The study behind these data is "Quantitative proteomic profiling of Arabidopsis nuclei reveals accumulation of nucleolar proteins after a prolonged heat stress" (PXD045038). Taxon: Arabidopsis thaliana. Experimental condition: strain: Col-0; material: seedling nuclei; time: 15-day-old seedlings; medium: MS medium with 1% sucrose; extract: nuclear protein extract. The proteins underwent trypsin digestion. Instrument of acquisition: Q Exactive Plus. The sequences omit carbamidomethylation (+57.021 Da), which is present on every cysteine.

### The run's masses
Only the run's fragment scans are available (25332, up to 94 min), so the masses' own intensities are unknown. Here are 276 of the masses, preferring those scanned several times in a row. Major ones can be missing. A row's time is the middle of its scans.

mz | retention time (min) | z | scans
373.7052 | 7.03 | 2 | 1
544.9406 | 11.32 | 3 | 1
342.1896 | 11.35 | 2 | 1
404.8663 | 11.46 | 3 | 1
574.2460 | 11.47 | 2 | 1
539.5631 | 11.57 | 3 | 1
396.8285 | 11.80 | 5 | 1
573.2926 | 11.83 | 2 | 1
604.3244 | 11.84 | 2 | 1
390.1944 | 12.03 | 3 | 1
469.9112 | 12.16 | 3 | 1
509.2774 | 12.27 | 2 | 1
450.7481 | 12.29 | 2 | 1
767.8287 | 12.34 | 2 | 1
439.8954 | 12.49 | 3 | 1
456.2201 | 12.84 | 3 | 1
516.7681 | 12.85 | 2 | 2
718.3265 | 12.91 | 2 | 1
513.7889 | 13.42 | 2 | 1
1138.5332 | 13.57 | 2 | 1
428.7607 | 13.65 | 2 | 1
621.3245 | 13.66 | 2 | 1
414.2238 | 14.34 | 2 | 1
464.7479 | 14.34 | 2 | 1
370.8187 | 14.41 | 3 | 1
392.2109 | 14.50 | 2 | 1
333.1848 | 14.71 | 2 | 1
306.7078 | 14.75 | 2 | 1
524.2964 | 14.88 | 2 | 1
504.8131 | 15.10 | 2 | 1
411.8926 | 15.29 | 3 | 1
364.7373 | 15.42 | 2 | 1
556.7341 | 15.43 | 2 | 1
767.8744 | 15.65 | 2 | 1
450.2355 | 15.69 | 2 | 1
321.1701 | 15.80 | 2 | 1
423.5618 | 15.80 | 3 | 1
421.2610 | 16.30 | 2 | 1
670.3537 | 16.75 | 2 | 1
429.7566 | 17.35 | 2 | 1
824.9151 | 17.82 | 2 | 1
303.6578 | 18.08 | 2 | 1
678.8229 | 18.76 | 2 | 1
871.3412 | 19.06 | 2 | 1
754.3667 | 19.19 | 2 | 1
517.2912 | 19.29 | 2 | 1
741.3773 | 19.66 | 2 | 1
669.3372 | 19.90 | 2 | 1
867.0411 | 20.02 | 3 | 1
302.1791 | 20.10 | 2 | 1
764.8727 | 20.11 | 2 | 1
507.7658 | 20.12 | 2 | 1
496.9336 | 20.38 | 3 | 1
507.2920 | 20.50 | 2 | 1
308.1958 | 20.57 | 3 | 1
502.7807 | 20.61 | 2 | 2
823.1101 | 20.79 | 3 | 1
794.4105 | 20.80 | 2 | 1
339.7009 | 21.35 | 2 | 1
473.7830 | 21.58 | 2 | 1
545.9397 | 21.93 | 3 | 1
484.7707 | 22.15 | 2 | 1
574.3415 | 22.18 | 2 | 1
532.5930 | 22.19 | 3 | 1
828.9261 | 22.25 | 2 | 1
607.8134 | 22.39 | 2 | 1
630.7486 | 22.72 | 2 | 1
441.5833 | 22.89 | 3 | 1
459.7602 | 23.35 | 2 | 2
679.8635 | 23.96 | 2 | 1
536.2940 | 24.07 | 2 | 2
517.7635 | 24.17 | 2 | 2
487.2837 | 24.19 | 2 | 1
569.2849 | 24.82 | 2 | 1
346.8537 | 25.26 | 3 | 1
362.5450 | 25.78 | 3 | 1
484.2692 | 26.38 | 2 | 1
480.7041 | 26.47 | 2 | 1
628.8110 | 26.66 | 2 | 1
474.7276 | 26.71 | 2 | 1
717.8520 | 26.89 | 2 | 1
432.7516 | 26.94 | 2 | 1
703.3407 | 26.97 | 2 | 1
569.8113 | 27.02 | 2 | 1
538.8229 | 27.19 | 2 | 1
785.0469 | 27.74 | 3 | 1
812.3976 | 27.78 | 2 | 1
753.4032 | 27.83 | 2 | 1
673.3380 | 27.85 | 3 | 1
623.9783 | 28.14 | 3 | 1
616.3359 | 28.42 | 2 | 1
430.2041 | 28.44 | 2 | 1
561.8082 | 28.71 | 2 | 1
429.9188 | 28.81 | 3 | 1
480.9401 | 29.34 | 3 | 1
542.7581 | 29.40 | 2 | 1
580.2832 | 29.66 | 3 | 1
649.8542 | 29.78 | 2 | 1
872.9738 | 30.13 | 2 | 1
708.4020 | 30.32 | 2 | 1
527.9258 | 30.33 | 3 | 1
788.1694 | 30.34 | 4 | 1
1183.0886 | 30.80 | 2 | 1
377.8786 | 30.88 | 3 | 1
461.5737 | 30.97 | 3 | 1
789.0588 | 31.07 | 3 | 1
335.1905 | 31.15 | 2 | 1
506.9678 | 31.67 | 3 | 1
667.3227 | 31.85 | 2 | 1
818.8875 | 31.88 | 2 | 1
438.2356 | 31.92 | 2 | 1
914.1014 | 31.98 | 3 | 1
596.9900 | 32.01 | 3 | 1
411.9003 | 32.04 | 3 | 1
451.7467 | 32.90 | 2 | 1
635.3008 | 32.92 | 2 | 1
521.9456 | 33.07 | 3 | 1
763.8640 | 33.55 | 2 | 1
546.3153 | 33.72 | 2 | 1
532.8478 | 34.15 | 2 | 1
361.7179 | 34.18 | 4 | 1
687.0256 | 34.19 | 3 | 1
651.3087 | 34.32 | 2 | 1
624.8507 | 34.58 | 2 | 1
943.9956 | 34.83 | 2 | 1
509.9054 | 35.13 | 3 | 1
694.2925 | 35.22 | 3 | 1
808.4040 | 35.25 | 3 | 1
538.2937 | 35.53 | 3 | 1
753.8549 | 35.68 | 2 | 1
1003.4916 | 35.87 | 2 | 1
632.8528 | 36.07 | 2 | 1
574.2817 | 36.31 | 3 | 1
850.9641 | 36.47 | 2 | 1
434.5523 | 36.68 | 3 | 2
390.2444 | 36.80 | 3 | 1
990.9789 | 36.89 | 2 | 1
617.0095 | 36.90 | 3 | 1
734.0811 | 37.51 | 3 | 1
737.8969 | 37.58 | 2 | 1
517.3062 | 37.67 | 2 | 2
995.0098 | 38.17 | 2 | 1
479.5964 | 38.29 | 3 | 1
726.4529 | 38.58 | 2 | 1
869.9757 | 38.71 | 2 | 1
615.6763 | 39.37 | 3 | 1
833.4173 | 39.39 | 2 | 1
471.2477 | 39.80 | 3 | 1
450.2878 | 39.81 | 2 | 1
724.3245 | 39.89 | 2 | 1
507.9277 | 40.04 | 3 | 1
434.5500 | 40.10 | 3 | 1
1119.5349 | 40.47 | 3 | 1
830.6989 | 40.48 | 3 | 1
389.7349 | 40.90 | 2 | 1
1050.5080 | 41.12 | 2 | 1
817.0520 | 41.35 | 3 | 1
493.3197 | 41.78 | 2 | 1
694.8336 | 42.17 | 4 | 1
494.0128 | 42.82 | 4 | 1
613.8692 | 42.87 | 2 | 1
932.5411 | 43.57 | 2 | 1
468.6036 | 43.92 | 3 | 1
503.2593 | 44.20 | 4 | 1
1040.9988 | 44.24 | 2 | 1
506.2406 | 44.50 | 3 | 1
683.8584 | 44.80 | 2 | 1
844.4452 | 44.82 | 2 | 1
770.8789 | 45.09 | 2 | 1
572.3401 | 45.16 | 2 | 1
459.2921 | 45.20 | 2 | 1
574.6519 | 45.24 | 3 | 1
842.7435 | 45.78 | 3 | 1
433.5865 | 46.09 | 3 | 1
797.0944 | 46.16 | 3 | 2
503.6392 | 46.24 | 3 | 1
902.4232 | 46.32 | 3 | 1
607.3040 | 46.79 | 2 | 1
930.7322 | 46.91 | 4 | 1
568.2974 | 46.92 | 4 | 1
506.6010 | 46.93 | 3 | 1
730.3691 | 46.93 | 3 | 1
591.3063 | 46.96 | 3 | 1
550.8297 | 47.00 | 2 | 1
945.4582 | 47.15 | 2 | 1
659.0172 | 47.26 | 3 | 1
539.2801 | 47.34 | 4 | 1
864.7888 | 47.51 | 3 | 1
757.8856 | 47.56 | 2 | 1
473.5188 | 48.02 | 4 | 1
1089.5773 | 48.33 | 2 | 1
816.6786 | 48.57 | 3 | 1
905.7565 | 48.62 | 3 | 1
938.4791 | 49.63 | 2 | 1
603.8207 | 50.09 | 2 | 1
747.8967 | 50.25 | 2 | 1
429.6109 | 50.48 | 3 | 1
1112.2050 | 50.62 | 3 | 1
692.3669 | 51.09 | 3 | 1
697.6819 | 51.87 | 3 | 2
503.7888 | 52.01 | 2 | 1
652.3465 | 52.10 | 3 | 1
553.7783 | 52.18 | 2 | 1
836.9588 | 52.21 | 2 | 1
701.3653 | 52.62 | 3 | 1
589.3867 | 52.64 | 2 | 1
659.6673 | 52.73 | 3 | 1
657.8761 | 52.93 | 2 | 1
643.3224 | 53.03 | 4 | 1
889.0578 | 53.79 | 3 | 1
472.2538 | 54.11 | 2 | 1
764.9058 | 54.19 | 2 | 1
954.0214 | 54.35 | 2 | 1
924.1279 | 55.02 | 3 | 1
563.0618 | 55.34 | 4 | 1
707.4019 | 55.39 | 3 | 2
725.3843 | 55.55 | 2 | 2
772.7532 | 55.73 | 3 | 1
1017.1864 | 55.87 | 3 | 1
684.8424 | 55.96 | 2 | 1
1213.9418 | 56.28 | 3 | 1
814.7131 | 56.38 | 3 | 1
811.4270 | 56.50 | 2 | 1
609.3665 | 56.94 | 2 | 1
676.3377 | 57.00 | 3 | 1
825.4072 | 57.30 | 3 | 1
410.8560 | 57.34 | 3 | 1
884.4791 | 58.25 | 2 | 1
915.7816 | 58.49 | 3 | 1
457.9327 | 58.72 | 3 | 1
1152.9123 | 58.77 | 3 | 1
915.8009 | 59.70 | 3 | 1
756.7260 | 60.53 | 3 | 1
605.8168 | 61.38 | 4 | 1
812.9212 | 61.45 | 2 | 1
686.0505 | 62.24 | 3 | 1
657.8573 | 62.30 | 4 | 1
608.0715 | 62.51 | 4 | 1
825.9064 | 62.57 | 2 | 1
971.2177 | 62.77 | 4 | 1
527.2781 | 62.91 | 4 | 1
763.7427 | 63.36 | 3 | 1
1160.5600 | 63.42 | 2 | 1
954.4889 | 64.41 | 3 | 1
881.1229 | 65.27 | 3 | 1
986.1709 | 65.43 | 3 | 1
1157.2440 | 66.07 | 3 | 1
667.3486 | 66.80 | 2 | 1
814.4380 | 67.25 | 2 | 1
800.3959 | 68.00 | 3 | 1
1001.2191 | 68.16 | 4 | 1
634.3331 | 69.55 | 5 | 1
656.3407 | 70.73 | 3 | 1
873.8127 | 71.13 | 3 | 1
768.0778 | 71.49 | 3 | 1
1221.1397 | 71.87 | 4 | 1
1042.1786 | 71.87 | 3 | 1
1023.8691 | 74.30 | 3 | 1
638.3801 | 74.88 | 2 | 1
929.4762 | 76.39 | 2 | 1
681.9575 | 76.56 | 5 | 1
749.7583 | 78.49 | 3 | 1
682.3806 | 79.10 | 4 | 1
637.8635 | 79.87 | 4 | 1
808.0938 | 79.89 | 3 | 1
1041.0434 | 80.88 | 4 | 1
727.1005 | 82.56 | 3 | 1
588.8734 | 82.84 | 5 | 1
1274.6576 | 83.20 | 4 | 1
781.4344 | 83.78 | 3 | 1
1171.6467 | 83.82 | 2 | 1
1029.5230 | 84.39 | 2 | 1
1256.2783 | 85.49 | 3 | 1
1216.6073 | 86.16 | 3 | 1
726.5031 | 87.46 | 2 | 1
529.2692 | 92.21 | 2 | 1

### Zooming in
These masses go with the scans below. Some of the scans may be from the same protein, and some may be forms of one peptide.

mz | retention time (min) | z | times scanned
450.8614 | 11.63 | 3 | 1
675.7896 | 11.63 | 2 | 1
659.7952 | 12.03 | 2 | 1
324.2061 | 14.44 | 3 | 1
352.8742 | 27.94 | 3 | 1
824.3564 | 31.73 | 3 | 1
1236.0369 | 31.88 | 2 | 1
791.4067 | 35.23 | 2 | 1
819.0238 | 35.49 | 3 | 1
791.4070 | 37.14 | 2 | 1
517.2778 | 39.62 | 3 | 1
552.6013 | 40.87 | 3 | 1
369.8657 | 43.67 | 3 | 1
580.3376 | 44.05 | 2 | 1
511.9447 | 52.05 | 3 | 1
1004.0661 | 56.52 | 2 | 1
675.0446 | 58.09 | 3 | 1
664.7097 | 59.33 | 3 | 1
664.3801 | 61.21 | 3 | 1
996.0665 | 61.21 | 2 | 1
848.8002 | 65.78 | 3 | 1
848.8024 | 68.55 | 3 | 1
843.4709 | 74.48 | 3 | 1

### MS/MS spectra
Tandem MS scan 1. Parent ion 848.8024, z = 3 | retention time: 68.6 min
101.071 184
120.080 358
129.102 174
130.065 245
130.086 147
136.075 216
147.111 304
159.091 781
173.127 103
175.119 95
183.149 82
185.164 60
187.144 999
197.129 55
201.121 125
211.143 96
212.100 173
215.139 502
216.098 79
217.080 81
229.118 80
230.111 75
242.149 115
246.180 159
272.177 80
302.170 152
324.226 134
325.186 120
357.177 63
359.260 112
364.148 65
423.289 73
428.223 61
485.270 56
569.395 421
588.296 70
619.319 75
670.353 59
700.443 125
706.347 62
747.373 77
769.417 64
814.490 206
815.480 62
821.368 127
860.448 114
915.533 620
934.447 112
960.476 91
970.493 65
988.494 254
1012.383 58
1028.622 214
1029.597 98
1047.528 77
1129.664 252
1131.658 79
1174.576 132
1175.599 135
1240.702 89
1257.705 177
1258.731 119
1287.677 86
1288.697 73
Peak annotations: 147.111 (y1); 246.180 (y2); 359.260 (y3); 569.395 (y5); 700.443 (y6); 814.490 (y7); 915.533 (y8); 1028.622 (y9); 1129.664 (y10); 1257.705 (y11); 215.139 (b2); 302.170 (b3); 747.373 (b6); 860.448 (b7); 988.494 (b8); 1174.576 (b9); 1287.677 (b10); 129.102 (y1-H2O); 130.086 (y1-NH3); 1240.702 (y11-NH3); 197.129 (b2-H2O); 970.493 (b8-H2O); 187.144 (a2); 173.127 (int. LS-CO); 183.149 (int. PI-CO); 201.121 (int. LS); 211.143 (int. PI); 212.100 (int. QT-H2O); 216.098 (int. TN); 229.118 (int. DI); 230.111 (int. QT); 242.149 (int. IQ); 324.226 (int. PIL); 357.177 (int. DIQ); 485.270 (int. KDIQ); 101.071 (immonium Q); 159.091 (immonium W)
Proposed peptide: TLSW(+15.99)KDIQWLQTITNMPILVK (confidence 70%)

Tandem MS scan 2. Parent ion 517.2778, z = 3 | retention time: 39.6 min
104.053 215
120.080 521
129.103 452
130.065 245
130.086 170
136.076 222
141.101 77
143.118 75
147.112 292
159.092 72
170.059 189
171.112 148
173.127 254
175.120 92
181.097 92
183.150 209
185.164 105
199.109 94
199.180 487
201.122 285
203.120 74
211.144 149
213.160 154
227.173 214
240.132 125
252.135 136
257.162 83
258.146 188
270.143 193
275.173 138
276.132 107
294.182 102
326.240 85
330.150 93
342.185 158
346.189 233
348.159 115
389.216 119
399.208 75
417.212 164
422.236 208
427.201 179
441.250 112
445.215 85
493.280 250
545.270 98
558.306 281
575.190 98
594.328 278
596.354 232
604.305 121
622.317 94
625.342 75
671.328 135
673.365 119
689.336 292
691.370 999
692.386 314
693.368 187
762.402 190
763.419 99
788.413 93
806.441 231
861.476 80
Peak annotations: 147.112 (y1); 275.173 (y2); 422.236 (y3); 493.280 (y4); 594.328 (y5); 691.370 (y6); 346.189 (y6^2+); 762.402 (y7); 861.476 (y8); 201.122 (b2); 348.159 (b3); 445.215 (b4); 558.306 (b5); 689.336 (b6); 788.413 (b7); 129.103 (y1-H2O); 130.086 (y1-NH3); 257.162 (y2-H2O); 258.146 (y2-NH3); 673.365 (y6-H2O); 330.150 (b3-H2O); 427.201 (b4-H2O); 625.342 (b6-CH4SO); 671.328 (b6-H2O); 173.127 (a2); 143.118 (int. VA-CO); 171.112 (int. VA); 181.097 (int. PT-H2O); 183.150 (int. PI-CO); 199.109 (int. PT); 211.144 (int. PI); 252.135 (int. APT-H2O); 270.143 (int. APT); 276.132 (int. FQ); 342.185 (int. PIM); 399.208 (int. MVAP); 417.212 (int. PTAF); 441.250 (int. PIMV); 545.270 (int. PTAFQ); 104.053 (immonium M); 120.080 (immonium F)
Proposed peptide: ISM(+15.99)PIMVAPTAFQK (confidence 98%)

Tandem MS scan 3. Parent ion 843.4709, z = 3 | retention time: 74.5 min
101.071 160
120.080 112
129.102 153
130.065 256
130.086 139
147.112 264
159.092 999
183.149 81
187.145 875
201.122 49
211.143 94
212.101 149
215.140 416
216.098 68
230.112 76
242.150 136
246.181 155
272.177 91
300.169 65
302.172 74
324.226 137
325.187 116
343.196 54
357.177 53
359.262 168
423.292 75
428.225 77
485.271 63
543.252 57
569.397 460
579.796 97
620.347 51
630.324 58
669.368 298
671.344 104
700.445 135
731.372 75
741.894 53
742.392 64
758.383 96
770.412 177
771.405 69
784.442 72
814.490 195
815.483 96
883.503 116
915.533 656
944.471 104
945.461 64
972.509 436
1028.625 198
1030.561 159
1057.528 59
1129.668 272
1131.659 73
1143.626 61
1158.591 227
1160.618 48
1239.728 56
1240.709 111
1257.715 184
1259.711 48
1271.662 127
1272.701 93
Peak annotations: 147.112 (y1); 246.181 (y2); 359.262 (y3); 569.397 (y5); 700.445 (y6); 814.490 (y7); 915.533 (y8); 1028.625 (y9); 1129.668 (y10); 1257.715 (y11); 215.140 (b2); 302.172 (b3); 731.372 (b6); 972.509 (b8); 1158.591 (b9); 579.796 (b9^2+); 1271.662 (b10); 129.102 (y1-H2O); 130.086 (y1-NH3); 1239.728 (y11-H2O); 1240.709 (y11-NH3); 300.169 (b5-NH3^2+); 741.894 (b12-H2O^2+); 742.392 (b12-NH3^2+); 187.145 (a2); 183.149 (int. PI-CO); 201.122 (int. LS); 211.143 (int. PI); 212.101 (int. QT-H2O); 216.098 (int. TN); 230.112 (int. QT); 242.150 (int. IQ); 324.226 (int. PIL); 325.187 (int. LQT-H2O); 343.196 (int. LQT); 357.177 (int. DIQ); 485.271 (int. KDIQ); 543.252 (int. DIQW); 101.071 (immonium Q); 159.092 (immonium W)
Proposed peptide: TLSWKDIQWLQTITNMPILVK (confidence 99%)

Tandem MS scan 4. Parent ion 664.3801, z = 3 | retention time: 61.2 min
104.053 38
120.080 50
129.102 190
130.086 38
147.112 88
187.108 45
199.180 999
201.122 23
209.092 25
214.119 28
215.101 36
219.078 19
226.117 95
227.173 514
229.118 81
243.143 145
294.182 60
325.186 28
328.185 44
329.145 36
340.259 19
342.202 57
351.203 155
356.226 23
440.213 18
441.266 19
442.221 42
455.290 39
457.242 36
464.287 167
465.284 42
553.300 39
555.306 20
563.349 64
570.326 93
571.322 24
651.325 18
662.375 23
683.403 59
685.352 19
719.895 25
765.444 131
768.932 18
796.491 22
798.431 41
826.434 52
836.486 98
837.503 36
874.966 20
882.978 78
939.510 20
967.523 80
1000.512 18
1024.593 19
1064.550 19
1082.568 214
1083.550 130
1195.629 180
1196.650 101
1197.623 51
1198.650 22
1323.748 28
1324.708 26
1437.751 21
Peak annotations: 147.112 (y1); 294.182 (y2); 351.203 (y3); 464.287 (y4); 563.349 (y5); 765.444 (y7); 836.486 (y8); 967.523 (y9); 1082.568 (y10); 1195.629 (y11); 1323.748 (y12); 662.375 (y12^2+); 1437.751 (y13); 768.932 (y14^2+); 826.434 (y15^2+); 882.978 (y16^2+); 939.510 (y17^2+); 227.173 (b2); 340.259 (b3); 455.290 (b4); 796.491 (b7); 1024.593 (b9); 129.102 (y1-H2O); 130.086 (y1-NH3); 1064.550 (y10-H2O); 199.180 (a2); 187.108 (int. DV-CO); 201.122 (int. TV); 214.119 (int. VN); 215.101 (int. DV); 229.118 (int. ID); 243.143 (int. NK); 328.185 (int. IDV); 329.145 (int. DVN); 342.202 (int. LID); 356.226 (int. NKI); 441.266 (int. LIDV); 457.242 (int. DVNK); 104.053 (immonium M); 120.080 (immonium F)
Proposed peptide: ILIDVNKIDMATTVLGFK (confidence 99%)

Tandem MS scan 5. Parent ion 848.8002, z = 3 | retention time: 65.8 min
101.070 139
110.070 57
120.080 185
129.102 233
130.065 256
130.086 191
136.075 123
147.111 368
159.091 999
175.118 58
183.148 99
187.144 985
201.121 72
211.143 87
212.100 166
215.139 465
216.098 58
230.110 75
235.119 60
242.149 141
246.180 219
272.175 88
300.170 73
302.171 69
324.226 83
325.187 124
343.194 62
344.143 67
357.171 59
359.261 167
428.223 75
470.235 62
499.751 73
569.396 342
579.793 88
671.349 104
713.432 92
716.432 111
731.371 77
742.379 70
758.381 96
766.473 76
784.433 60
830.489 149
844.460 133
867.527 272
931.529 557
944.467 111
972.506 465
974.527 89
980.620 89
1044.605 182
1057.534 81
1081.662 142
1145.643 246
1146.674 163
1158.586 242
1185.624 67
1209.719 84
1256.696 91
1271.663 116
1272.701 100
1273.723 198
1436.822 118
Against scan 3, this peptide measures about 15.99 Da heavier. Recurring here: that scan's b8, b9, b9^2+, b10, y1, y2, y3 and y5. Shifted by that mass: scan 3's y6 to 716.432, y7 to 830.489, y8 to 931.529, y9 to 1044.605, y10 to 1145.643.
Peak annotations: 147.111 (y1); 246.180 (y2); 359.261 (y3); 569.396 (y5); 716.432 (y6); 830.489 (y7); 931.529 (y8); 1044.605 (y9); 1145.643 (y10); 1273.723 (y11); 215.139 (b2); 302.171 (b3); 731.371 (b6); 844.460 (b7); 972.506 (b8); 1158.586 (b9); 579.793 (b9^2+); 1271.663 (b10); 129.102 (y1-H2O); 130.086 (y1-NH3); 766.473 (y7-CH4SO); 867.527 (y8-CH4SO); 1209.719 (y11-CH4SO); 1256.696 (y11-NH3); 470.235 (b4-H2O); 742.379 (b12-NH3^2+); 187.144 (a2); 183.148 (int. PI-CO); 201.121 (int. LS); 211.143 (int. PI); 212.100 (int. QT-H2O); 216.098 (int. TN); 230.110 (int. QT); 242.149 (int. IQ); 272.175 (int. WL-CO); 300.170 (int. WL); 324.226 (int. PIL); 325.187 (int. LQT-H2O); 343.194 (int. LQT); 428.223 (int. IQW); 101.070 (immonium Q); 159.091 (immonium W)
Proposed peptide: TLSWKDIQWLQTITNM(+15.99)PILVK (confidence 99%)

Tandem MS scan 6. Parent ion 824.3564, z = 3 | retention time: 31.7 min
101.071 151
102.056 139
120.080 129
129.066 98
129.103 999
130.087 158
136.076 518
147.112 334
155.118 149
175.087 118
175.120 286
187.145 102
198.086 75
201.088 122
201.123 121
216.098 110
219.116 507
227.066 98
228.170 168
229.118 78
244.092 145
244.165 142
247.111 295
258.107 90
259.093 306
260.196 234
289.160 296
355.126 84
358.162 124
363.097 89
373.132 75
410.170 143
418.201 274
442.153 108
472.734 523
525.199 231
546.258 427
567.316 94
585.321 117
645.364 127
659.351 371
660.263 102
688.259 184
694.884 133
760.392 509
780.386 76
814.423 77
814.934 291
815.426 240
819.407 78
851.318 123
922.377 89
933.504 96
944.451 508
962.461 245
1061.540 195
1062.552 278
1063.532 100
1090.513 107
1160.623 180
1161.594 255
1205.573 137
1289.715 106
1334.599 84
Peak annotations: 175.120 (y1); 289.160 (y2); 418.201 (y3); 546.258 (y4); 659.351 (y5); 760.392 (y6); 962.461 (y7); 1090.513 (y8); 1205.573 (y9); 1334.599 (y10); 247.111 (b2); 410.170 (b3); 525.199 (b4); 688.259 (b5); 851.318 (b6); 922.377 (b7); 201.088 (y3-NH3^2+); 944.451 (y7-H2O); 472.734 (y7-H2O^2+); 219.116 (a2); 660.263 (a5); 129.066 (int. GA); 198.086 (int. ASG-H2O); 216.098 (int. ASG); 244.092 (int. DQ); 258.107 (int. QE); 355.126 (int. EDQ-H2O); 373.132 (int. EDQ); 101.071 (immonium Q); 102.056 (immonium E); 136.076 (immonium Y)
Proposed peptide: M(+15.99)VYDYYASGAEDQW(+15.99)TLQENR (confidence 90%)

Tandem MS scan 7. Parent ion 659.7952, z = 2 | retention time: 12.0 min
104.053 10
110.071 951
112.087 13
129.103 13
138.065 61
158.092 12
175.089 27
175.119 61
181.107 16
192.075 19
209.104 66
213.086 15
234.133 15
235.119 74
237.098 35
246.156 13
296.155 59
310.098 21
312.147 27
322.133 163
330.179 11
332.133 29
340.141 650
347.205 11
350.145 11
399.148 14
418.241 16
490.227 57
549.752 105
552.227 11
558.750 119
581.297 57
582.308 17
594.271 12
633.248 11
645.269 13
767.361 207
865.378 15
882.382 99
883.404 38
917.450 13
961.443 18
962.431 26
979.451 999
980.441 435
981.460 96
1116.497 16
Peak annotations: 175.119 (y1); 246.156 (y2); 347.205 (y3); 418.241 (y4); 581.297 (y5); 767.361 (y7); 882.382 (y8); 979.451 (y9); 490.227 (y9^2+); 1116.497 (y10); 558.750 (y10^2+); 594.271 (y11^2+); 340.141 (b3); 552.227 (b5); 158.092 (y1-NH3); 330.179 (y3-NH3); 865.378 (y8-NH3); 961.443 (y9-H2O); 962.431 (y9-NH3); 549.752 (y10-H2O^2+); 322.133 (b3-H2O); 175.089 (a2); 312.147 (a3); 181.107 (int. AH-CO); 209.104 (int. AH); 213.086 (int. PD); 235.119 (int. HP); 350.145 (int. HPD); 399.148 (int. PDGE); 633.248 (int. PDGEYA); 104.053 (immonium M); 110.071 (immonium H); 112.087 (immonium R-NH3)
Proposed peptide: MAHPDGEYATAR (confidence 99%)

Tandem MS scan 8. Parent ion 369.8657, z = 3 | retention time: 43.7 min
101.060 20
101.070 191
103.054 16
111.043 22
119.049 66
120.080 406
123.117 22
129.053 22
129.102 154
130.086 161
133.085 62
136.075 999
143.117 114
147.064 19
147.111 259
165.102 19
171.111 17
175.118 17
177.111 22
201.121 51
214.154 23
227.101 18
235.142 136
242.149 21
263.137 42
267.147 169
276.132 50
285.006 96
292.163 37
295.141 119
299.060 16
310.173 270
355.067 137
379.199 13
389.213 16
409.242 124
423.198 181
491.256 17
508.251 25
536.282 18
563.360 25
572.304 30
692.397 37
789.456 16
Peak annotations: 147.111 (y1); 310.173 (y2); 409.242 (y3); 572.304 (y4); 295.141 (b2); 423.198 (b3); 536.282 (b4); 129.102 (y1-H2O); 130.086 (y1-NH3); 292.163 (y2-H2O); 267.147 (a2); 214.154 (int. QL-CO); 235.142 (int. YV-CO); 242.149 (int. QL); 263.137 (int. YV); 276.132 (int. FQ); 389.213 (int. FQL); 101.070 (immonium Q); 120.080 (immonium F); 136.075 (immonium Y)
Proposed peptide: FFQLYVYK (confidence 99%)

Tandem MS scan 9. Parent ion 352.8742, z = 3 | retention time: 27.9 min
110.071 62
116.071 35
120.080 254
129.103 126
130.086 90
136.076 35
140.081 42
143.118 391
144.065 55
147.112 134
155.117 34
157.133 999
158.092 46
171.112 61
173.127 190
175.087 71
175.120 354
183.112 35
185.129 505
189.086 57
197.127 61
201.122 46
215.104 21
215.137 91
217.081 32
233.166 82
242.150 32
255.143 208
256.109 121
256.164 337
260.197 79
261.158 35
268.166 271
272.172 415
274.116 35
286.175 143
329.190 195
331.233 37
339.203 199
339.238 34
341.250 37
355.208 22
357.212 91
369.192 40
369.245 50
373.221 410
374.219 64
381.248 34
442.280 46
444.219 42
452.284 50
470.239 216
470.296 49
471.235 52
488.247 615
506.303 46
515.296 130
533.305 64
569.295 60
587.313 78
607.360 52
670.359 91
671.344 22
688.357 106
Peak annotations: 175.120 (y1); 272.172 (y2); 373.221 (y3); 488.247 (y4); 587.313 (y5); 688.357 (y6); 185.129 (b2); 256.164 (b3); 369.245 (b4); 470.296 (b5); 158.092 (y1-NH3); 255.143 (y2-NH3); 355.208 (y3-H2O); 470.239 (y4-H2O); 569.295 (y5-H2O); 670.359 (y6-H2O); 671.344 (y6-NH3); 452.284 (b5-H2O); 157.133 (a2); 173.127 (int. TV-CO); 183.112 (int. TV-H2O); 189.086 (int. DT-CO); 197.127 (int. LT-H2O); 201.122 (int. TV); 215.104 (int. VD); 215.137 (int. LT); 217.081 (int. DT); 268.166 (int. ALT-H2O); 286.175 (int. ALT)
Proposed peptide: AIALTVDTPR (confidence 99%)

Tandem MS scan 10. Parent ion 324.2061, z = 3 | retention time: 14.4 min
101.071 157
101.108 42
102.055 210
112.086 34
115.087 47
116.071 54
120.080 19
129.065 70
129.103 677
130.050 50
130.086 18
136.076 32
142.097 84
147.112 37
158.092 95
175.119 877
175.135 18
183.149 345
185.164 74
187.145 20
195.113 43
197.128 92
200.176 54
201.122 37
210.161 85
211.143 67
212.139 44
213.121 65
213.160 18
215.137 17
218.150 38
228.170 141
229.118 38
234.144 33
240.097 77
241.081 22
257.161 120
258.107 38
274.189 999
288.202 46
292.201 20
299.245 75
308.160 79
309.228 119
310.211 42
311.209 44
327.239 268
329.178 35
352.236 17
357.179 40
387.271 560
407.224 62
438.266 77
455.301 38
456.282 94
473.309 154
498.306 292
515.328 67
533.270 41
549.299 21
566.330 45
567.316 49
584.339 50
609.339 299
Peak annotations: 175.119 (y1); 274.189 (y2); 387.271 (y3); 515.328 (y4); 228.170 (b2); 327.239 (b3); 456.282 (b4); 584.339 (b5); 158.092 (y1-NH3); 257.161 (y2-NH3); 498.306 (y4-NH3); 210.161 (b2-H2O); 211.143 (b2-NH3); 309.228 (b3-H2O); 310.211 (b3-NH3); 438.266 (b4-H2O); 566.330 (b5-H2O); 567.316 (b5-NH3); 101.108 (a1); 200.176 (a2); 299.245 (a3); 185.164 (int. LV-CO); 201.122 (int. VE-CO); 213.160 (int. LV); 229.118 (int. VE); 240.097 (int. EQ-H2O); 258.107 (int. EQ); 357.179 (int. VEQ); 101.071 (immonium Q); 102.055 (immonium E); 112.086 (immonium R-NH3)
Proposed peptide: KVVEQLVR (confidence 99%)

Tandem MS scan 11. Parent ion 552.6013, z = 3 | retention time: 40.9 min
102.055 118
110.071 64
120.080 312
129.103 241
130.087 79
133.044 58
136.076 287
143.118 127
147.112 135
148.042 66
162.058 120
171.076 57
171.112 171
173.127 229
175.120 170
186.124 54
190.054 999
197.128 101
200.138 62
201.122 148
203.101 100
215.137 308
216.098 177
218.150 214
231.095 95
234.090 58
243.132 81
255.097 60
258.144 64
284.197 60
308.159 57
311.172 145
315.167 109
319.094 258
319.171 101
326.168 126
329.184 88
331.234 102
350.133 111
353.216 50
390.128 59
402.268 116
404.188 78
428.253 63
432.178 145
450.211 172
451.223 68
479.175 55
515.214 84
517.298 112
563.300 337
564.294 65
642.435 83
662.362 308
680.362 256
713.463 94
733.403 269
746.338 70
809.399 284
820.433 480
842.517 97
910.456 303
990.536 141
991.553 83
Peak annotations: 147.112 (y1); 218.150 (y2); 331.234 (y3); 402.268 (y4); 517.298 (y5); 680.362 (y6); 809.399 (y7); 910.456 (y8); 190.054 (b1); 319.094 (b2); 432.178 (b3); 746.338 (b6); 129.103 (y1-H2O); 130.087 (y1-NH3); 200.138 (y2-H2O); 201.122 (y2-NH3); 662.362 (y6-H2O); 255.097 (b2-CH4SO); 515.214 (b4-H2O); 162.058 (a1); 404.188 (a3); 197.128 (int. IT-H2O); 215.137 (int. IT); 216.098 (int. TN); 243.132 (int. EI); 311.172 (int. ITN-H2O); 315.167 (int. TNV); 329.184 (int. ITN); 350.133 (int. YDA); 428.253 (int. ITNV); 479.175 (int. EYDA); 102.055 (immonium E); 136.076 (immonium Y)
Proposed peptide: (+42.01)-M(+15.99)EITNVTEYDAIAK (confidence 99%)

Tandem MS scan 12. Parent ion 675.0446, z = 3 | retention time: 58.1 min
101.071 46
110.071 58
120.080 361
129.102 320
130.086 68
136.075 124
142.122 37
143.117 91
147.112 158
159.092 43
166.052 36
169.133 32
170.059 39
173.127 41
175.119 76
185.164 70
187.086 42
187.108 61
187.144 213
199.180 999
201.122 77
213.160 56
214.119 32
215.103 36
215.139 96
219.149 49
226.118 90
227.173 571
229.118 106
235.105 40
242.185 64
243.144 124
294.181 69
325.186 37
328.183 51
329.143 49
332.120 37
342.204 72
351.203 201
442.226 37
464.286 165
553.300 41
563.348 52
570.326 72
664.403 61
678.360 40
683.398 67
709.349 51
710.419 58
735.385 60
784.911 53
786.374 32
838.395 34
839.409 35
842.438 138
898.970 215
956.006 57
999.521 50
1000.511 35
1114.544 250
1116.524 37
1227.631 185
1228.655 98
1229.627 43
Against scan 4, the neutral mass is about 31.99 Da heavier. The peaks in common include that scan's b2, y1, y2, y3, y4 and y5. Moved by the same mass, divided by the ion's charge: that scan's y9 to 999.521, y10 to 1114.544, y11 to 1227.631, y12^2+ to 678.360, y14^2+ to 784.911.
Peak annotations: 147.112 (y1); 294.181 (y2); 351.203 (y3); 464.286 (y4); 563.348 (y5); 664.403 (y6); 999.521 (y9); 1114.544 (y10); 1227.631 (y11); 678.360 (y12^2+); 735.385 (y13^2+); 784.911 (y14^2+); 842.438 (y15^2+); 898.970 (y16^2+); 227.173 (b2); 129.102 (y1-H2O); 130.086 (y1-NH3); 199.180 (a2); 173.127 (int. TV-CO); 185.164 (int. VL-CO); 187.108 (int. DV-CO); 201.122 (int. TV); 213.160 (int. VL); 214.119 (int. VN); 215.103 (int. DV); 229.118 (int. ID); 242.185 (int. KI); 243.144 (int. NK); 329.143 (int. DVN); 342.204 (int. LID); 442.226 (int. IDVN); 120.080 (immonium F)
Proposed peptide: ILIDVNKIDM(+31.99)ATTVLGFK (confidence 85%)

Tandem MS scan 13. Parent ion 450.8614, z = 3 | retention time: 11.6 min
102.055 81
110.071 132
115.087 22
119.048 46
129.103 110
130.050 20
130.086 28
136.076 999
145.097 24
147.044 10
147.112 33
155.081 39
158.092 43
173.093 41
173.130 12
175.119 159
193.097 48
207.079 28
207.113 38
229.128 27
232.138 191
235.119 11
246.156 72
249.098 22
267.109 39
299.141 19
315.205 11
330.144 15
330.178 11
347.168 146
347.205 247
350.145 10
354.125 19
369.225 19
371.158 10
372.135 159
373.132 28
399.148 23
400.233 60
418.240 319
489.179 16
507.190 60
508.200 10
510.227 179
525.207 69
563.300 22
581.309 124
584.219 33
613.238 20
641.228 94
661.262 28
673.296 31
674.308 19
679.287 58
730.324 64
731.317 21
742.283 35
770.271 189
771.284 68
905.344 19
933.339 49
Compared with scan 7, this peptide measures about 31.99 Da heavier. The peaks in common include scan 7's y1, y2, y3, y4 and y5. Shifted by that mass: scan 7's b3 to 372.135, b5 to 584.219.
Peak annotations: 175.119 (y1); 246.156 (y2); 347.205 (y3); 418.240 (y4); 581.309 (y5); 372.135 (b3); 584.219 (b5); 641.228 (b6); 770.271 (b7); 933.339 (b8); 158.092 (y1-NH3); 229.128 (y2-NH3); 330.178 (y3-NH3); 400.233 (y4-H2O); 563.300 (y5-H2O); 347.168 (y6-NH3^2+); 354.125 (b3-H2O); 207.079 (a2); 613.238 (a6); 742.283 (a7); 905.344 (a8); 145.097 (int. AT-CO); 155.081 (int. AT-H2O); 173.093 (int. AT); 235.119 (int. HP); 350.145 (int. HPD); 102.055 (immonium E); 110.071 (immonium H); 136.076 (immonium Y)
Proposed peptide: M(+31.99)AHPDGEYATAR (confidence 85%)

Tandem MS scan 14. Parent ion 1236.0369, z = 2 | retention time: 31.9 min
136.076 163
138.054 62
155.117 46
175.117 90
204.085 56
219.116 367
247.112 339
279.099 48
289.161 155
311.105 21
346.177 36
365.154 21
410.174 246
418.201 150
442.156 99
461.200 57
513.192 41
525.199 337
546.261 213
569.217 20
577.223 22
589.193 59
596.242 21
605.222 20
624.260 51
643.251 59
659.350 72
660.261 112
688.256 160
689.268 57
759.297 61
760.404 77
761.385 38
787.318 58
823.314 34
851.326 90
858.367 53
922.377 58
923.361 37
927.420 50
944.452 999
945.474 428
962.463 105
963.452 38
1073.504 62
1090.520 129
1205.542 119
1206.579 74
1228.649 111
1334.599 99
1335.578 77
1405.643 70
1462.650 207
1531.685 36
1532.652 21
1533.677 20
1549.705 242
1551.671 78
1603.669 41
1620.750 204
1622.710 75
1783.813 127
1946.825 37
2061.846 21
The same neutral mass as scan 6, in a different charge state and at about the same time. Shared peaks include scan 6's y2, y3, y4, y5, y6, y7, y8 and y10.
Peak annotations: 175.117 (y1); 289.161 (y2); 418.201 (y3); 546.261 (y4); 659.350 (y5); 760.404 (y6); 962.463 (y7); 1090.520 (y8); 1205.542 (y9); 1334.599 (y10); 1405.643 (y11); 1462.650 (y12); 1549.705 (y13); 1620.750 (y14); 1783.813 (y15); 1946.825 (y16); 2061.846 (y17); 247.112 (b2); 410.174 (b3); 525.199 (b4); 688.256 (b5); 851.326 (b6); 922.377 (b7); 944.452 (y7-H2O); 1073.504 (y8-NH3); 1531.685 (y13-H2O); 1532.652 (y13-NH3); 1603.669 (y14-NH3); 346.177 (b3-CH4SO); 461.200 (b4-CH4SO); 624.260 (b5-CH4SO); 858.367 (b7-CH4SO); 219.116 (a2); 442.156 (int. YDY); 605.222 (int. YDYY); 136.076 (immonium Y)
Proposed peptide: M(+15.99)VYDYYASGAEDQW(+15.99)TLQENR (confidence 90%)

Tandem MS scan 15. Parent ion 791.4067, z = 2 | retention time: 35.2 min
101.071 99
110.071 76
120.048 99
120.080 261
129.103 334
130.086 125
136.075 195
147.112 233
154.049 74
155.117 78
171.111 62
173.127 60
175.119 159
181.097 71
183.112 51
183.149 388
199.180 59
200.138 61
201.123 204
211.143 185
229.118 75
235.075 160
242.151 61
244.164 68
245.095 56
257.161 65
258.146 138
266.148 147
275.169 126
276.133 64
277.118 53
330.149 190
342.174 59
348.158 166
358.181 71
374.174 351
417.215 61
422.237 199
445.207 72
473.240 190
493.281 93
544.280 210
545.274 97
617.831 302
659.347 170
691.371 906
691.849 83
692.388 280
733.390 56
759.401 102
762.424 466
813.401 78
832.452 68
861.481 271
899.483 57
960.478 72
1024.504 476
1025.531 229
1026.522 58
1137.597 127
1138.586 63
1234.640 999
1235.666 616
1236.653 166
Against scan 2, this peptide measures about 31.99 Da heavier. The peaks in common include that scan's b3, b4, y1, y2, y3, y4, y6 and y8.
Peak annotations: 147.112 (y1); 275.169 (y2); 422.237 (y3); 493.281 (y4); 691.371 (y6); 762.424 (y7); 861.481 (y8); 1024.504 (y9); 1137.597 (y10); 1234.640 (y11); 617.831 (y11^2+); 201.123 (b2); 348.158 (b3); 445.207 (b4); 129.103 (y1-H2O); 130.086 (y1-NH3); 257.161 (y2-H2O); 258.146 (y2-NH3); 183.112 (b2-H2O); 330.149 (b3-H2O); 1025.531 (b10-CH4SO); 173.127 (a2); 417.215 (a4); 759.401 (prec-CH4SO^2+); 171.111 (int. VA); 183.149 (int. PI-CO); 211.143 (int. PI); 235.075 (int. SM(+15.99)); 245.095 (int. M(+15.99)P); 276.133 (int. FQ); 277.118 (int. IM(+31.99)); 358.181 (int. M(+15.99)PI); 374.174 (int. PIM(+31.99)); 473.240 (int. PIM(+31.99)V); 544.280 (int. PIM(+31.99)VA); 101.071 (immonium Q); 120.080 (immonium F)
Proposed peptide: ISM(+15.99)PIM(+31.99)VAPTAFQK (confidence 90%)

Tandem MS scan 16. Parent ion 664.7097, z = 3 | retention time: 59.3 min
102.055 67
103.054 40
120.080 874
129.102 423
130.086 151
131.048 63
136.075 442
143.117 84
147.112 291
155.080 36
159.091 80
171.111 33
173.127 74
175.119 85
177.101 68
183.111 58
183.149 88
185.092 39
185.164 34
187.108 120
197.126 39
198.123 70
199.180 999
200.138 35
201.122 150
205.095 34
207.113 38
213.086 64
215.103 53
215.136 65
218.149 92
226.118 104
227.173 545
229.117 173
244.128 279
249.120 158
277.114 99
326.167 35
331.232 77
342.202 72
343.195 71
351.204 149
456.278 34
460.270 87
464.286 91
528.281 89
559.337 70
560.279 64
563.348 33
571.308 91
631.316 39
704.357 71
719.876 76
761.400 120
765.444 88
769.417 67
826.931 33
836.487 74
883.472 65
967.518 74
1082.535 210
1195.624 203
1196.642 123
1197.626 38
Against scan 4, the neutral mass is about 0.99 Da heavier. Shared peaks include that scan's y1, y3, y4, y5, y7, y8, y9 and y11. Shifted by that mass, divided by the ion's charge: that scan's y14^2+ to 769.417, y15^2+ to 826.931, y16^2+ to 883.472.
Peak annotations: 147.112 (y1); 351.204 (y3); 464.286 (y4); 563.348 (y5); 765.444 (y7); 836.487 (y8); 967.518 (y9); 1082.535 (y10); 1195.624 (y11); 719.876 (y13^2+); 769.417 (y14^2+); 826.931 (y15^2+); 883.472 (y16^2+); 227.173 (b2); 129.102 (y1-H2O); 130.086 (y1-NH3); 199.180 (a2); 143.117 (int. LG-CO); 171.111 (int. LG); 173.127 (int. TV-CO); 177.101 (int. GF-CO); 183.111 (int. TV-H2O); 201.122 (int. TV); 205.095 (int. GF); 229.117 (int. ID); 244.128 (int. N(+0.98)K); 342.202 (int. LID); 343.195 (int. VN(+0.98)K); 456.278 (int. VN(+0.98)KI); 120.080 (immonium F)
Proposed peptide: ILIDVN(+0.98)KIDMATTVLGFK (confidence 99%)

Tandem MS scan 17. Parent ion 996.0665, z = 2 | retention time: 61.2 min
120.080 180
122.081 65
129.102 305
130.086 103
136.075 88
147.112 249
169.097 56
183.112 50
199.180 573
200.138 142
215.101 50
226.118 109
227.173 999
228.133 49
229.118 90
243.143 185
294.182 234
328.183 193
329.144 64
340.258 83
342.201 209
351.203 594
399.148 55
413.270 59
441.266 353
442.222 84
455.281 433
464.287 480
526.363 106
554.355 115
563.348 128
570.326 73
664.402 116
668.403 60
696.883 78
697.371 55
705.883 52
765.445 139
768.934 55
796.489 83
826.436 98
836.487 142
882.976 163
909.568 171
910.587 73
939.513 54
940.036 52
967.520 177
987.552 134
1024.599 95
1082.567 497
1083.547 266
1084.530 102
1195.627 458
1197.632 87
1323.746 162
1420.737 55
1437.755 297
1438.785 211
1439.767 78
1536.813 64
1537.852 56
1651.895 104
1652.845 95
The same neutral mass as scan 4, in a different charge state and at about the same time. Recurring here: that scan's y10, y11, y12, y13, y14^2+, y15^2+, y16^2+ and y17^2+.
Peak annotations: 147.112 (y1); 294.182 (y2); 351.203 (y3); 464.287 (y4); 563.348 (y5); 664.402 (y6); 765.445 (y7); 836.487 (y8); 967.520 (y9); 1082.567 (y10); 1195.627 (y11); 1323.746 (y12); 1437.755 (y13); 768.934 (y14^2+); 1651.895 (y15); 826.436 (y15^2+); 882.976 (y16^2+); 939.513 (y17^2+); 227.173 (b2); 340.258 (b3); 455.281 (b4); 554.355 (b5); 668.403 (b6); 796.489 (b7); 909.568 (b8); 1024.599 (b9); 129.102 (y1-H2O); 130.086 (y1-NH3); 1420.737 (y13-NH3); 705.883 (b13-H2O^2+); 199.180 (a2); 987.552 (prec-NH3^2+); 215.101 (int. DV); 229.118 (int. ID); 243.143 (int. NK); 328.183 (int. IDV); 329.144 (int. DVN); 342.201 (int. LID); 441.266 (int. LIDV); 120.080 (immonium F)
Proposed peptide: ILIDVNKIDMATTVLGFK (confidence 99%)

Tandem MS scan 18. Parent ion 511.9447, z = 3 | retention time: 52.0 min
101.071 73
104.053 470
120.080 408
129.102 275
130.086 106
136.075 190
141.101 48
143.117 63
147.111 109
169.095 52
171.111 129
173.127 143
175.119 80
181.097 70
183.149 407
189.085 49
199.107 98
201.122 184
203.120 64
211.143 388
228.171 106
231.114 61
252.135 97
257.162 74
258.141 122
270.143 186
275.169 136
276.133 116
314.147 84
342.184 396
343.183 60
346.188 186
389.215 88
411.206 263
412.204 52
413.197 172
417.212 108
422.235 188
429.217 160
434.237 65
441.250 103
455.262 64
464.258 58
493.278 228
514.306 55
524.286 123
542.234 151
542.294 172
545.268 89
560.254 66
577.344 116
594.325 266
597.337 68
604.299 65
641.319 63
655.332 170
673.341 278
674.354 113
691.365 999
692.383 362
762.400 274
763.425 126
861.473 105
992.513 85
Against scan 2, the neutral mass is about 16.00 Da lighter. Recurring here: scan 2's y2, y3, y4, y5, y6, y6^2+, y7 and y8. Shifted by that mass: scan 2's b4 to 429.217, b5 to 542.294, b6 to 673.341.
Peak annotations: 147.111 (y1); 275.169 (y2); 422.235 (y3); 493.278 (y4); 594.325 (y5); 691.365 (y6); 346.188 (y6^2+); 762.400 (y7); 861.473 (y8); 992.513 (y9); 201.122 (b2); 429.217 (b4); 542.294 (b5); 673.341 (b6); 129.102 (y1-H2O); 130.086 (y1-NH3); 258.141 (y2-NH3); 674.354 (y6-NH3); 314.147 (b3-H2O); 411.206 (b4-H2O); 524.286 (b5-H2O); 655.332 (b6-H2O); 173.127 (a2); 141.101 (int. AP-CO); 143.117 (int. VA-CO); 169.095 (int. AP); 171.111 (int. VA); 181.097 (int. PT-H2O); 183.149 (int. PI-CO); 199.107 (int. PT); 203.120 (int. MV-CO); 211.143 (int. PI); 231.114 (int. MV); 270.143 (int. APT); 276.133 (int. FQ); 342.184 (int. MPI); 417.212 (int. PTAF); 441.250 (int. PIMV); 545.268 (int. PTAFQ); 101.071 (immonium Q); 104.053 (immonium M); 120.080 (immonium F)
Proposed peptide: ISMPIMVAPTAFQK (confidence 99%)

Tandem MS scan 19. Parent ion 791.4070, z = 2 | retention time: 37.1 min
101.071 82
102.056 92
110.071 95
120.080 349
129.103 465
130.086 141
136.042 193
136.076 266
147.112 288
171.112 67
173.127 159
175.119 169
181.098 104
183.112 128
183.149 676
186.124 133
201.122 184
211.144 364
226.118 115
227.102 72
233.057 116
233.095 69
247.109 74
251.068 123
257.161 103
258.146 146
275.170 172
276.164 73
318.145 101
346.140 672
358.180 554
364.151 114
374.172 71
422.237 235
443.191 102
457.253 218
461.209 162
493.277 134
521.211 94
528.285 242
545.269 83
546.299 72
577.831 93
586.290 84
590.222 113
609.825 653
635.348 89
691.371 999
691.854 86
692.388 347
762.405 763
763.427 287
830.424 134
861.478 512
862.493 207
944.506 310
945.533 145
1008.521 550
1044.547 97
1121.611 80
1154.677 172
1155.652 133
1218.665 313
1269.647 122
The same precursor as scan 15, but 2 min later. A modification may sit on another residue here, which would move the fragments between the two sites. Shared peaks include that scan's b2, y1, y2, y3, y4, y6 and y8.
Peak annotations: 147.112 (y1); 275.170 (y2); 422.237 (y3); 493.277 (y4); 691.371 (y6); 762.405 (y7); 861.478 (y8); 1008.521 (y9); 1121.611 (y10); 1218.665 (y11); 609.825 (y11^2+); 201.122 (b2); 364.151 (b3); 461.209 (b4); 129.103 (y1-H2O); 130.086 (y1-NH3); 257.161 (y2-H2O); 258.146 (y2-NH3); 577.831 (y11-CH4SO^2+); 183.112 (b2-H2O); 346.140 (b3-H2O); 443.191 (b4-H2O); 173.127 (a2); 171.112 (int. VA); 183.149 (int. PI-CO); 211.144 (int. PI); 233.057 (int. SM(+31.99)-H2O); 247.109 (int. M(+15.99)V); 251.068 (int. SM(+31.99)); 318.145 (int. M(+15.99)VA); 358.180 (int. PIM(+15.99)); 374.172 (int. M(+31.99)PI); 528.285 (int. PIM(+15.99)VA); 545.269 (int. PTAFQ); 101.071 (immonium Q); 120.080 (immonium F)
Proposed peptide: ISM(+31.99)PIM(+15.99)VAPTAFQK (confidence 90%)

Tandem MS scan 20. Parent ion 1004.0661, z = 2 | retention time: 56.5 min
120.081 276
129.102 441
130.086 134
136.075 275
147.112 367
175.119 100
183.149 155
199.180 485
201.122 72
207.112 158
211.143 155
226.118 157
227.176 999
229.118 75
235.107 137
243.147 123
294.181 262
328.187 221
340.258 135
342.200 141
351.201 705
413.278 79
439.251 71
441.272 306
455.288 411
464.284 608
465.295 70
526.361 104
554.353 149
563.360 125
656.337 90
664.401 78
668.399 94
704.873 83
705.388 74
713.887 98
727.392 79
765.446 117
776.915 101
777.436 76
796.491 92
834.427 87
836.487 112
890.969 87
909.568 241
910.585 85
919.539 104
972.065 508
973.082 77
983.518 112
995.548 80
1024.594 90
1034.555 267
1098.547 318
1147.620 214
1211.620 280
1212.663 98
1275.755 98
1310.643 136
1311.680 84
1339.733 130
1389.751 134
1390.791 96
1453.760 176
Against scan 4, the neutral mass is about 16.00 Da heavier. Recurring here: that scan's b9, y1, y2, y3, y4, y5, y7 and y8. Shifted by that mass: that scan's y9 to 983.518, y10 to 1098.547, y11 to 1211.620, y12 to 1339.733, y13 to 1453.760.
Peak annotations: 147.112 (y1); 294.181 (y2); 351.201 (y3); 464.284 (y4); 563.360 (y5); 664.401 (y6); 765.446 (y7); 836.487 (y8); 983.518 (y9); 1098.547 (y10); 1211.620 (y11); 1339.733 (y12); 1453.760 (y13); 727.392 (y13^2+); 776.915 (y14^2+); 834.427 (y15^2+); 890.969 (y16^2+); 227.176 (b2); 340.258 (b3); 455.288 (b4); 554.353 (b5); 668.399 (b6); 796.491 (b7); 909.568 (b8); 1024.594 (b9); 129.102 (y1-H2O); 130.086 (y1-NH3); 1034.555 (y10-CH4SO); 713.887 (b13-H2O^2+); 199.180 (a2); 526.361 (a5); 972.065 (prec-CH4SO^2+); 995.548 (prec-NH3^2+); 201.122 (int. TV); 229.118 (int. ID); 328.187 (int. IDV); 342.200 (int. LID); 441.272 (int. LIDV); 120.081 (immonium F)
Proposed peptide: ILIDVNKIDM(+15.99)ATTVLGFK (confidence 99%)

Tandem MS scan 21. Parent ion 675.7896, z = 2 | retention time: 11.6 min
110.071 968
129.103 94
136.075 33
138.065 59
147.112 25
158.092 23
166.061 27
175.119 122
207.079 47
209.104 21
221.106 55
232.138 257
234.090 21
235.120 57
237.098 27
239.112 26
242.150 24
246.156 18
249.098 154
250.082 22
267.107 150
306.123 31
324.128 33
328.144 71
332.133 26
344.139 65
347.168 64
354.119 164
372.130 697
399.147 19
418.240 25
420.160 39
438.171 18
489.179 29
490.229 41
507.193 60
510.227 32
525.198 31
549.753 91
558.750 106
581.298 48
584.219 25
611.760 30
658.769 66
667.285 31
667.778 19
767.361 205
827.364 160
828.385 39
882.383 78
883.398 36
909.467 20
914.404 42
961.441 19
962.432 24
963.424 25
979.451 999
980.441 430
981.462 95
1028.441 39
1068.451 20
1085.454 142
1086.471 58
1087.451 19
The same neutral mass as scan 13, at another charge and at about the same time. The peaks in common include that scan's b3, b5, y1, y2, y4 and y5.
Peak annotations: 175.119 (y1); 246.156 (y2); 418.240 (y4); 581.298 (y5); 767.361 (y7); 882.383 (y8); 979.451 (y9); 490.229 (y9^2+); 558.750 (y10^2+); 372.130 (b3); 584.219 (b5); 158.092 (y1-NH3); 347.168 (y6-NH3^2+); 961.441 (y9-H2O); 962.432 (y9-NH3); 549.753 (y10-H2O^2+); 354.119 (b3-H2O); 207.079 (a2); 344.139 (a3); 667.285 (prec-NH3^2+); 209.104 (int. AH); 235.120 (int. HP); 399.147 (int. PDGE); 110.071 (immonium H); 136.075 (immonium Y)
Proposed peptide: M(+31.99)AHPDGEYATAR (confidence 85%)

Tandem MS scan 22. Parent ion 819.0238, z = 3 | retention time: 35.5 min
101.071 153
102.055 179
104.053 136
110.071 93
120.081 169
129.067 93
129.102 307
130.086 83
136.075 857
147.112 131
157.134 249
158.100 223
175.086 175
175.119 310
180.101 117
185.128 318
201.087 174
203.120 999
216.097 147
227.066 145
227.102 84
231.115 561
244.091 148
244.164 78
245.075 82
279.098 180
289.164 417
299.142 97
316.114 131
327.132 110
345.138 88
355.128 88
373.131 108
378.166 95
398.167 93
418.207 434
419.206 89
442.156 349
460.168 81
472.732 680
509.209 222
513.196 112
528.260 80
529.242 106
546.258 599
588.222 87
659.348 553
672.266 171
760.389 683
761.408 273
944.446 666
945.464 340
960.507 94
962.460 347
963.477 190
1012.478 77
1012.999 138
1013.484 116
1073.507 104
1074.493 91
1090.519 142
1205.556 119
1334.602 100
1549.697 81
Against scan 6, this peptide measures about 16.00 Da lighter. Shared peaks include scan 6's y3, y4, y5, y6, y7, y8, y9 and y10. Shifted by that mass: scan 6's b2 to 231.115, b4 to 509.209, b5 to 672.266.
Peak annotations: 175.119 (y1); 289.164 (y2); 418.207 (y3); 546.258 (y4); 659.348 (y5); 760.389 (y6); 962.460 (y7); 1090.519 (y8); 1205.556 (y9); 1334.602 (y10); 1549.697 (y13); 231.115 (b2); 509.209 (b4); 672.266 (b5); 528.260 (y4-H2O); 529.242 (y4-NH3); 944.446 (y7-H2O); 472.732 (y7-H2O^2+); 1073.507 (y8-NH3); 203.120 (a2); 129.067 (int. GA); 201.087 (int. AE); 216.097 (int. ASG); 227.066 (int. ED-H2O); 244.091 (int. DQ); 245.075 (int. ED); 279.098 (int. YD); 316.114 (int. AED); 327.132 (int. YY); 345.138 (int. SGAE); 378.166 (int. VYD); 513.196 (int. DYYA); 101.071 (immonium Q); 102.055 (immonium E); 104.053 (immonium M); 136.075 (immonium Y)
Proposed peptide: MVYDYYASGAEDQW(+15.99)TLQENR (confidence 90%)

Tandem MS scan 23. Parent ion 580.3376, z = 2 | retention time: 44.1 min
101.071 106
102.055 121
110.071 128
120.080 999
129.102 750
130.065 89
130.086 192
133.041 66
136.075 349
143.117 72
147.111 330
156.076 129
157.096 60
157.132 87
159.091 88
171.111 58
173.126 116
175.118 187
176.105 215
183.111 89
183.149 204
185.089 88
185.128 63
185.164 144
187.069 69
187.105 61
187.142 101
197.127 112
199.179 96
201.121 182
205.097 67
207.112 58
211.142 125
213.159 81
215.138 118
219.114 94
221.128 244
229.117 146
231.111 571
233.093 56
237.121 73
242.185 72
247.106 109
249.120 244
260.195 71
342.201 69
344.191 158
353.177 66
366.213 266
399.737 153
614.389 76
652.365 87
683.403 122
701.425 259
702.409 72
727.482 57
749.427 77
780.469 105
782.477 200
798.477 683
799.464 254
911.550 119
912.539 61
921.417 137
Peak annotations: 147.111 (y1); 260.195 (y2); 701.425 (y6); 798.477 (y7); 399.737 (y7^2+); 911.550 (y8); 249.120 (b2); 129.102 (y1-H2O); 130.086 (y1-NH3); 242.185 (y2-H2O); 683.403 (y6-H2O); 342.201 (y6-H2O^2+); 780.469 (y7-H2O); 231.111 (b2-H2O); 344.191 (b3-H2O); 221.128 (a2); 183.149 (int. LP-CO); 187.142 (int. TL-CO); 197.127 (int. TL-H2O); 211.142 (int. LP); 215.138 (int. TL); 652.365 (int. PP(+15.99)NLTL); 120.080 (immonium F)
Proposed peptide: FTLPP(+15.99)NLTLK (confidence 65%)

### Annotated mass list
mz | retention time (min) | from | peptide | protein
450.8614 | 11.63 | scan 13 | M(+31.99)AHPDGEYATAR | (S)-2-hydroxy-acid oxidase (A0A7G2EKV9) (or a close relative)
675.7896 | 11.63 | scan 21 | M(+31.99)AHPDGEYATAR | (S)-2-hydroxy-acid oxidase (A0A7G2EKV9) (or a close relative)
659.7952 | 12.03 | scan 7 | MAHPDGEYATAR | (S)-2-hydroxy-acid oxidase (A0A7G2EKV9) (or a close relative)
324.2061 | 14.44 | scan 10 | KVVEQLVR | (S)-2-hydroxy-acid oxidase (A0A7G2EKV9)
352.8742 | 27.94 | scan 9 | AIALTVDTPR | (S)-2-hydroxy-acid oxidase (A0A7G2EKV9) (or a close relative)
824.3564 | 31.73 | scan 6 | M(+15.99)VYDYYASGAEDQW(+15.99)TLQENR | (S)-2-hydroxy-acid oxidase (A0A7G2EKV9) (or a close relative)
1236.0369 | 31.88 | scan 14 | M(+15.99)VYDYYASGAEDQW(+15.99)TLQENR | (S)-2-hydroxy-acid oxidase (A0A7G2EKV9) (or a close relative)
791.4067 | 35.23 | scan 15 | ISM(+15.99)PIM(+31.99)VAPTAFQK | (S)-2-hydroxy-acid oxidase (A0A7G2EKV9)
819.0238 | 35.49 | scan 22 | MVYDYYASGAEDQW(+15.99)TLQENR | (S)-2-hydroxy-acid oxidase (A0A7G2EKV9) (or a close relative)
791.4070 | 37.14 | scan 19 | ISM(+31.99)PIM(+15.99)VAPTAFQK | (S)-2-hydroxy-acid oxidase (A0A7G2EKV9)
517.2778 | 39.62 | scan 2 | ISM(+15.99)PIMVAPTAFQK | (S)-2-hydroxy-acid oxidase (A0A7G2EKV9)
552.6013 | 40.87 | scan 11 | (+42.01)-M(+15.99)EITNVTEYDAIAK | (S)-2-hydroxy-acid oxidase (A0A7G2EKV9) (or a close relative)
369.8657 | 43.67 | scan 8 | FFQLYVYK | (S)-2-hydroxy-acid oxidase (A0A7G2EKV9) (or a close relative)
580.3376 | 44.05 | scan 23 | FTLPP(+15.99)NLTLK (uncertain) | (S)-2-hydroxy-acid oxidase (A0A7G2EKV9) (or a close relative), if the peptide is right
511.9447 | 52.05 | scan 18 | ISMPIMVAPTAFQK | (S)-2-hydroxy-acid oxidase (A0A7G2EKV9)
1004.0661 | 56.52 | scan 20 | ILIDVNKIDM(+15.99)ATTVLGFK | (S)-2-hydroxy-acid oxidase (A0A7G2EKV9)
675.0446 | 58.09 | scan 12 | ILIDVNKIDM(+31.99)ATTVLGFK | (S)-2-hydroxy-acid oxidase (A0A7G2EKV9)
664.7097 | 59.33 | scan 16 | ILIDVN(+0.98)KIDMATTVLGFK | (S)-2-hydroxy-acid oxidase (A0A7G2EKV9)
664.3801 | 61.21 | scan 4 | ILIDVNKIDMATTVLGFK | (S)-2-hydroxy-acid oxidase (A0A7G2EKV9)
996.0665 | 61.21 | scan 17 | ILIDVNKIDMATTVLGFK | (S)-2-hydroxy-acid oxidase (A0A7G2EKV9)
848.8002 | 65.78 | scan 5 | TLSWKDIQWLQTITNM(+15.99)PILVK | (S)-2-hydroxy-acid oxidase (A0A7G2EKV9)
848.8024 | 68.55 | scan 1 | TLSW(+15.99)KDIQWLQTITNMPILVK (uncertain) | (S)-2-hydroxy-acid oxidase (A0A7G2EKV9), if the peptide is right
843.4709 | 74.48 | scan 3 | TLSWKDIQWLQTITNMPILVK | (S)-2-hydroxy-acid oxidase (A0A7G2EKV9)

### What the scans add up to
- Scans 2, 3, 4, 5, 6, 7, 8, 9, 10, 11, 12, 13, 14, 15, 16, 17, 18, 19, 20, 21 and 22: 9 peptides of (S)-2-hydroxy-acid oxidase (AT9943_LOCUS11023, A0A7G2EKV9). These scans cover residues 1-14, 20-39, 51-94, 125-132, 135-142, 151-160 and 210-230 of its 744 residues. 5 of the peptides could also come from a close relative. Scans 1 and 23 may belong here too.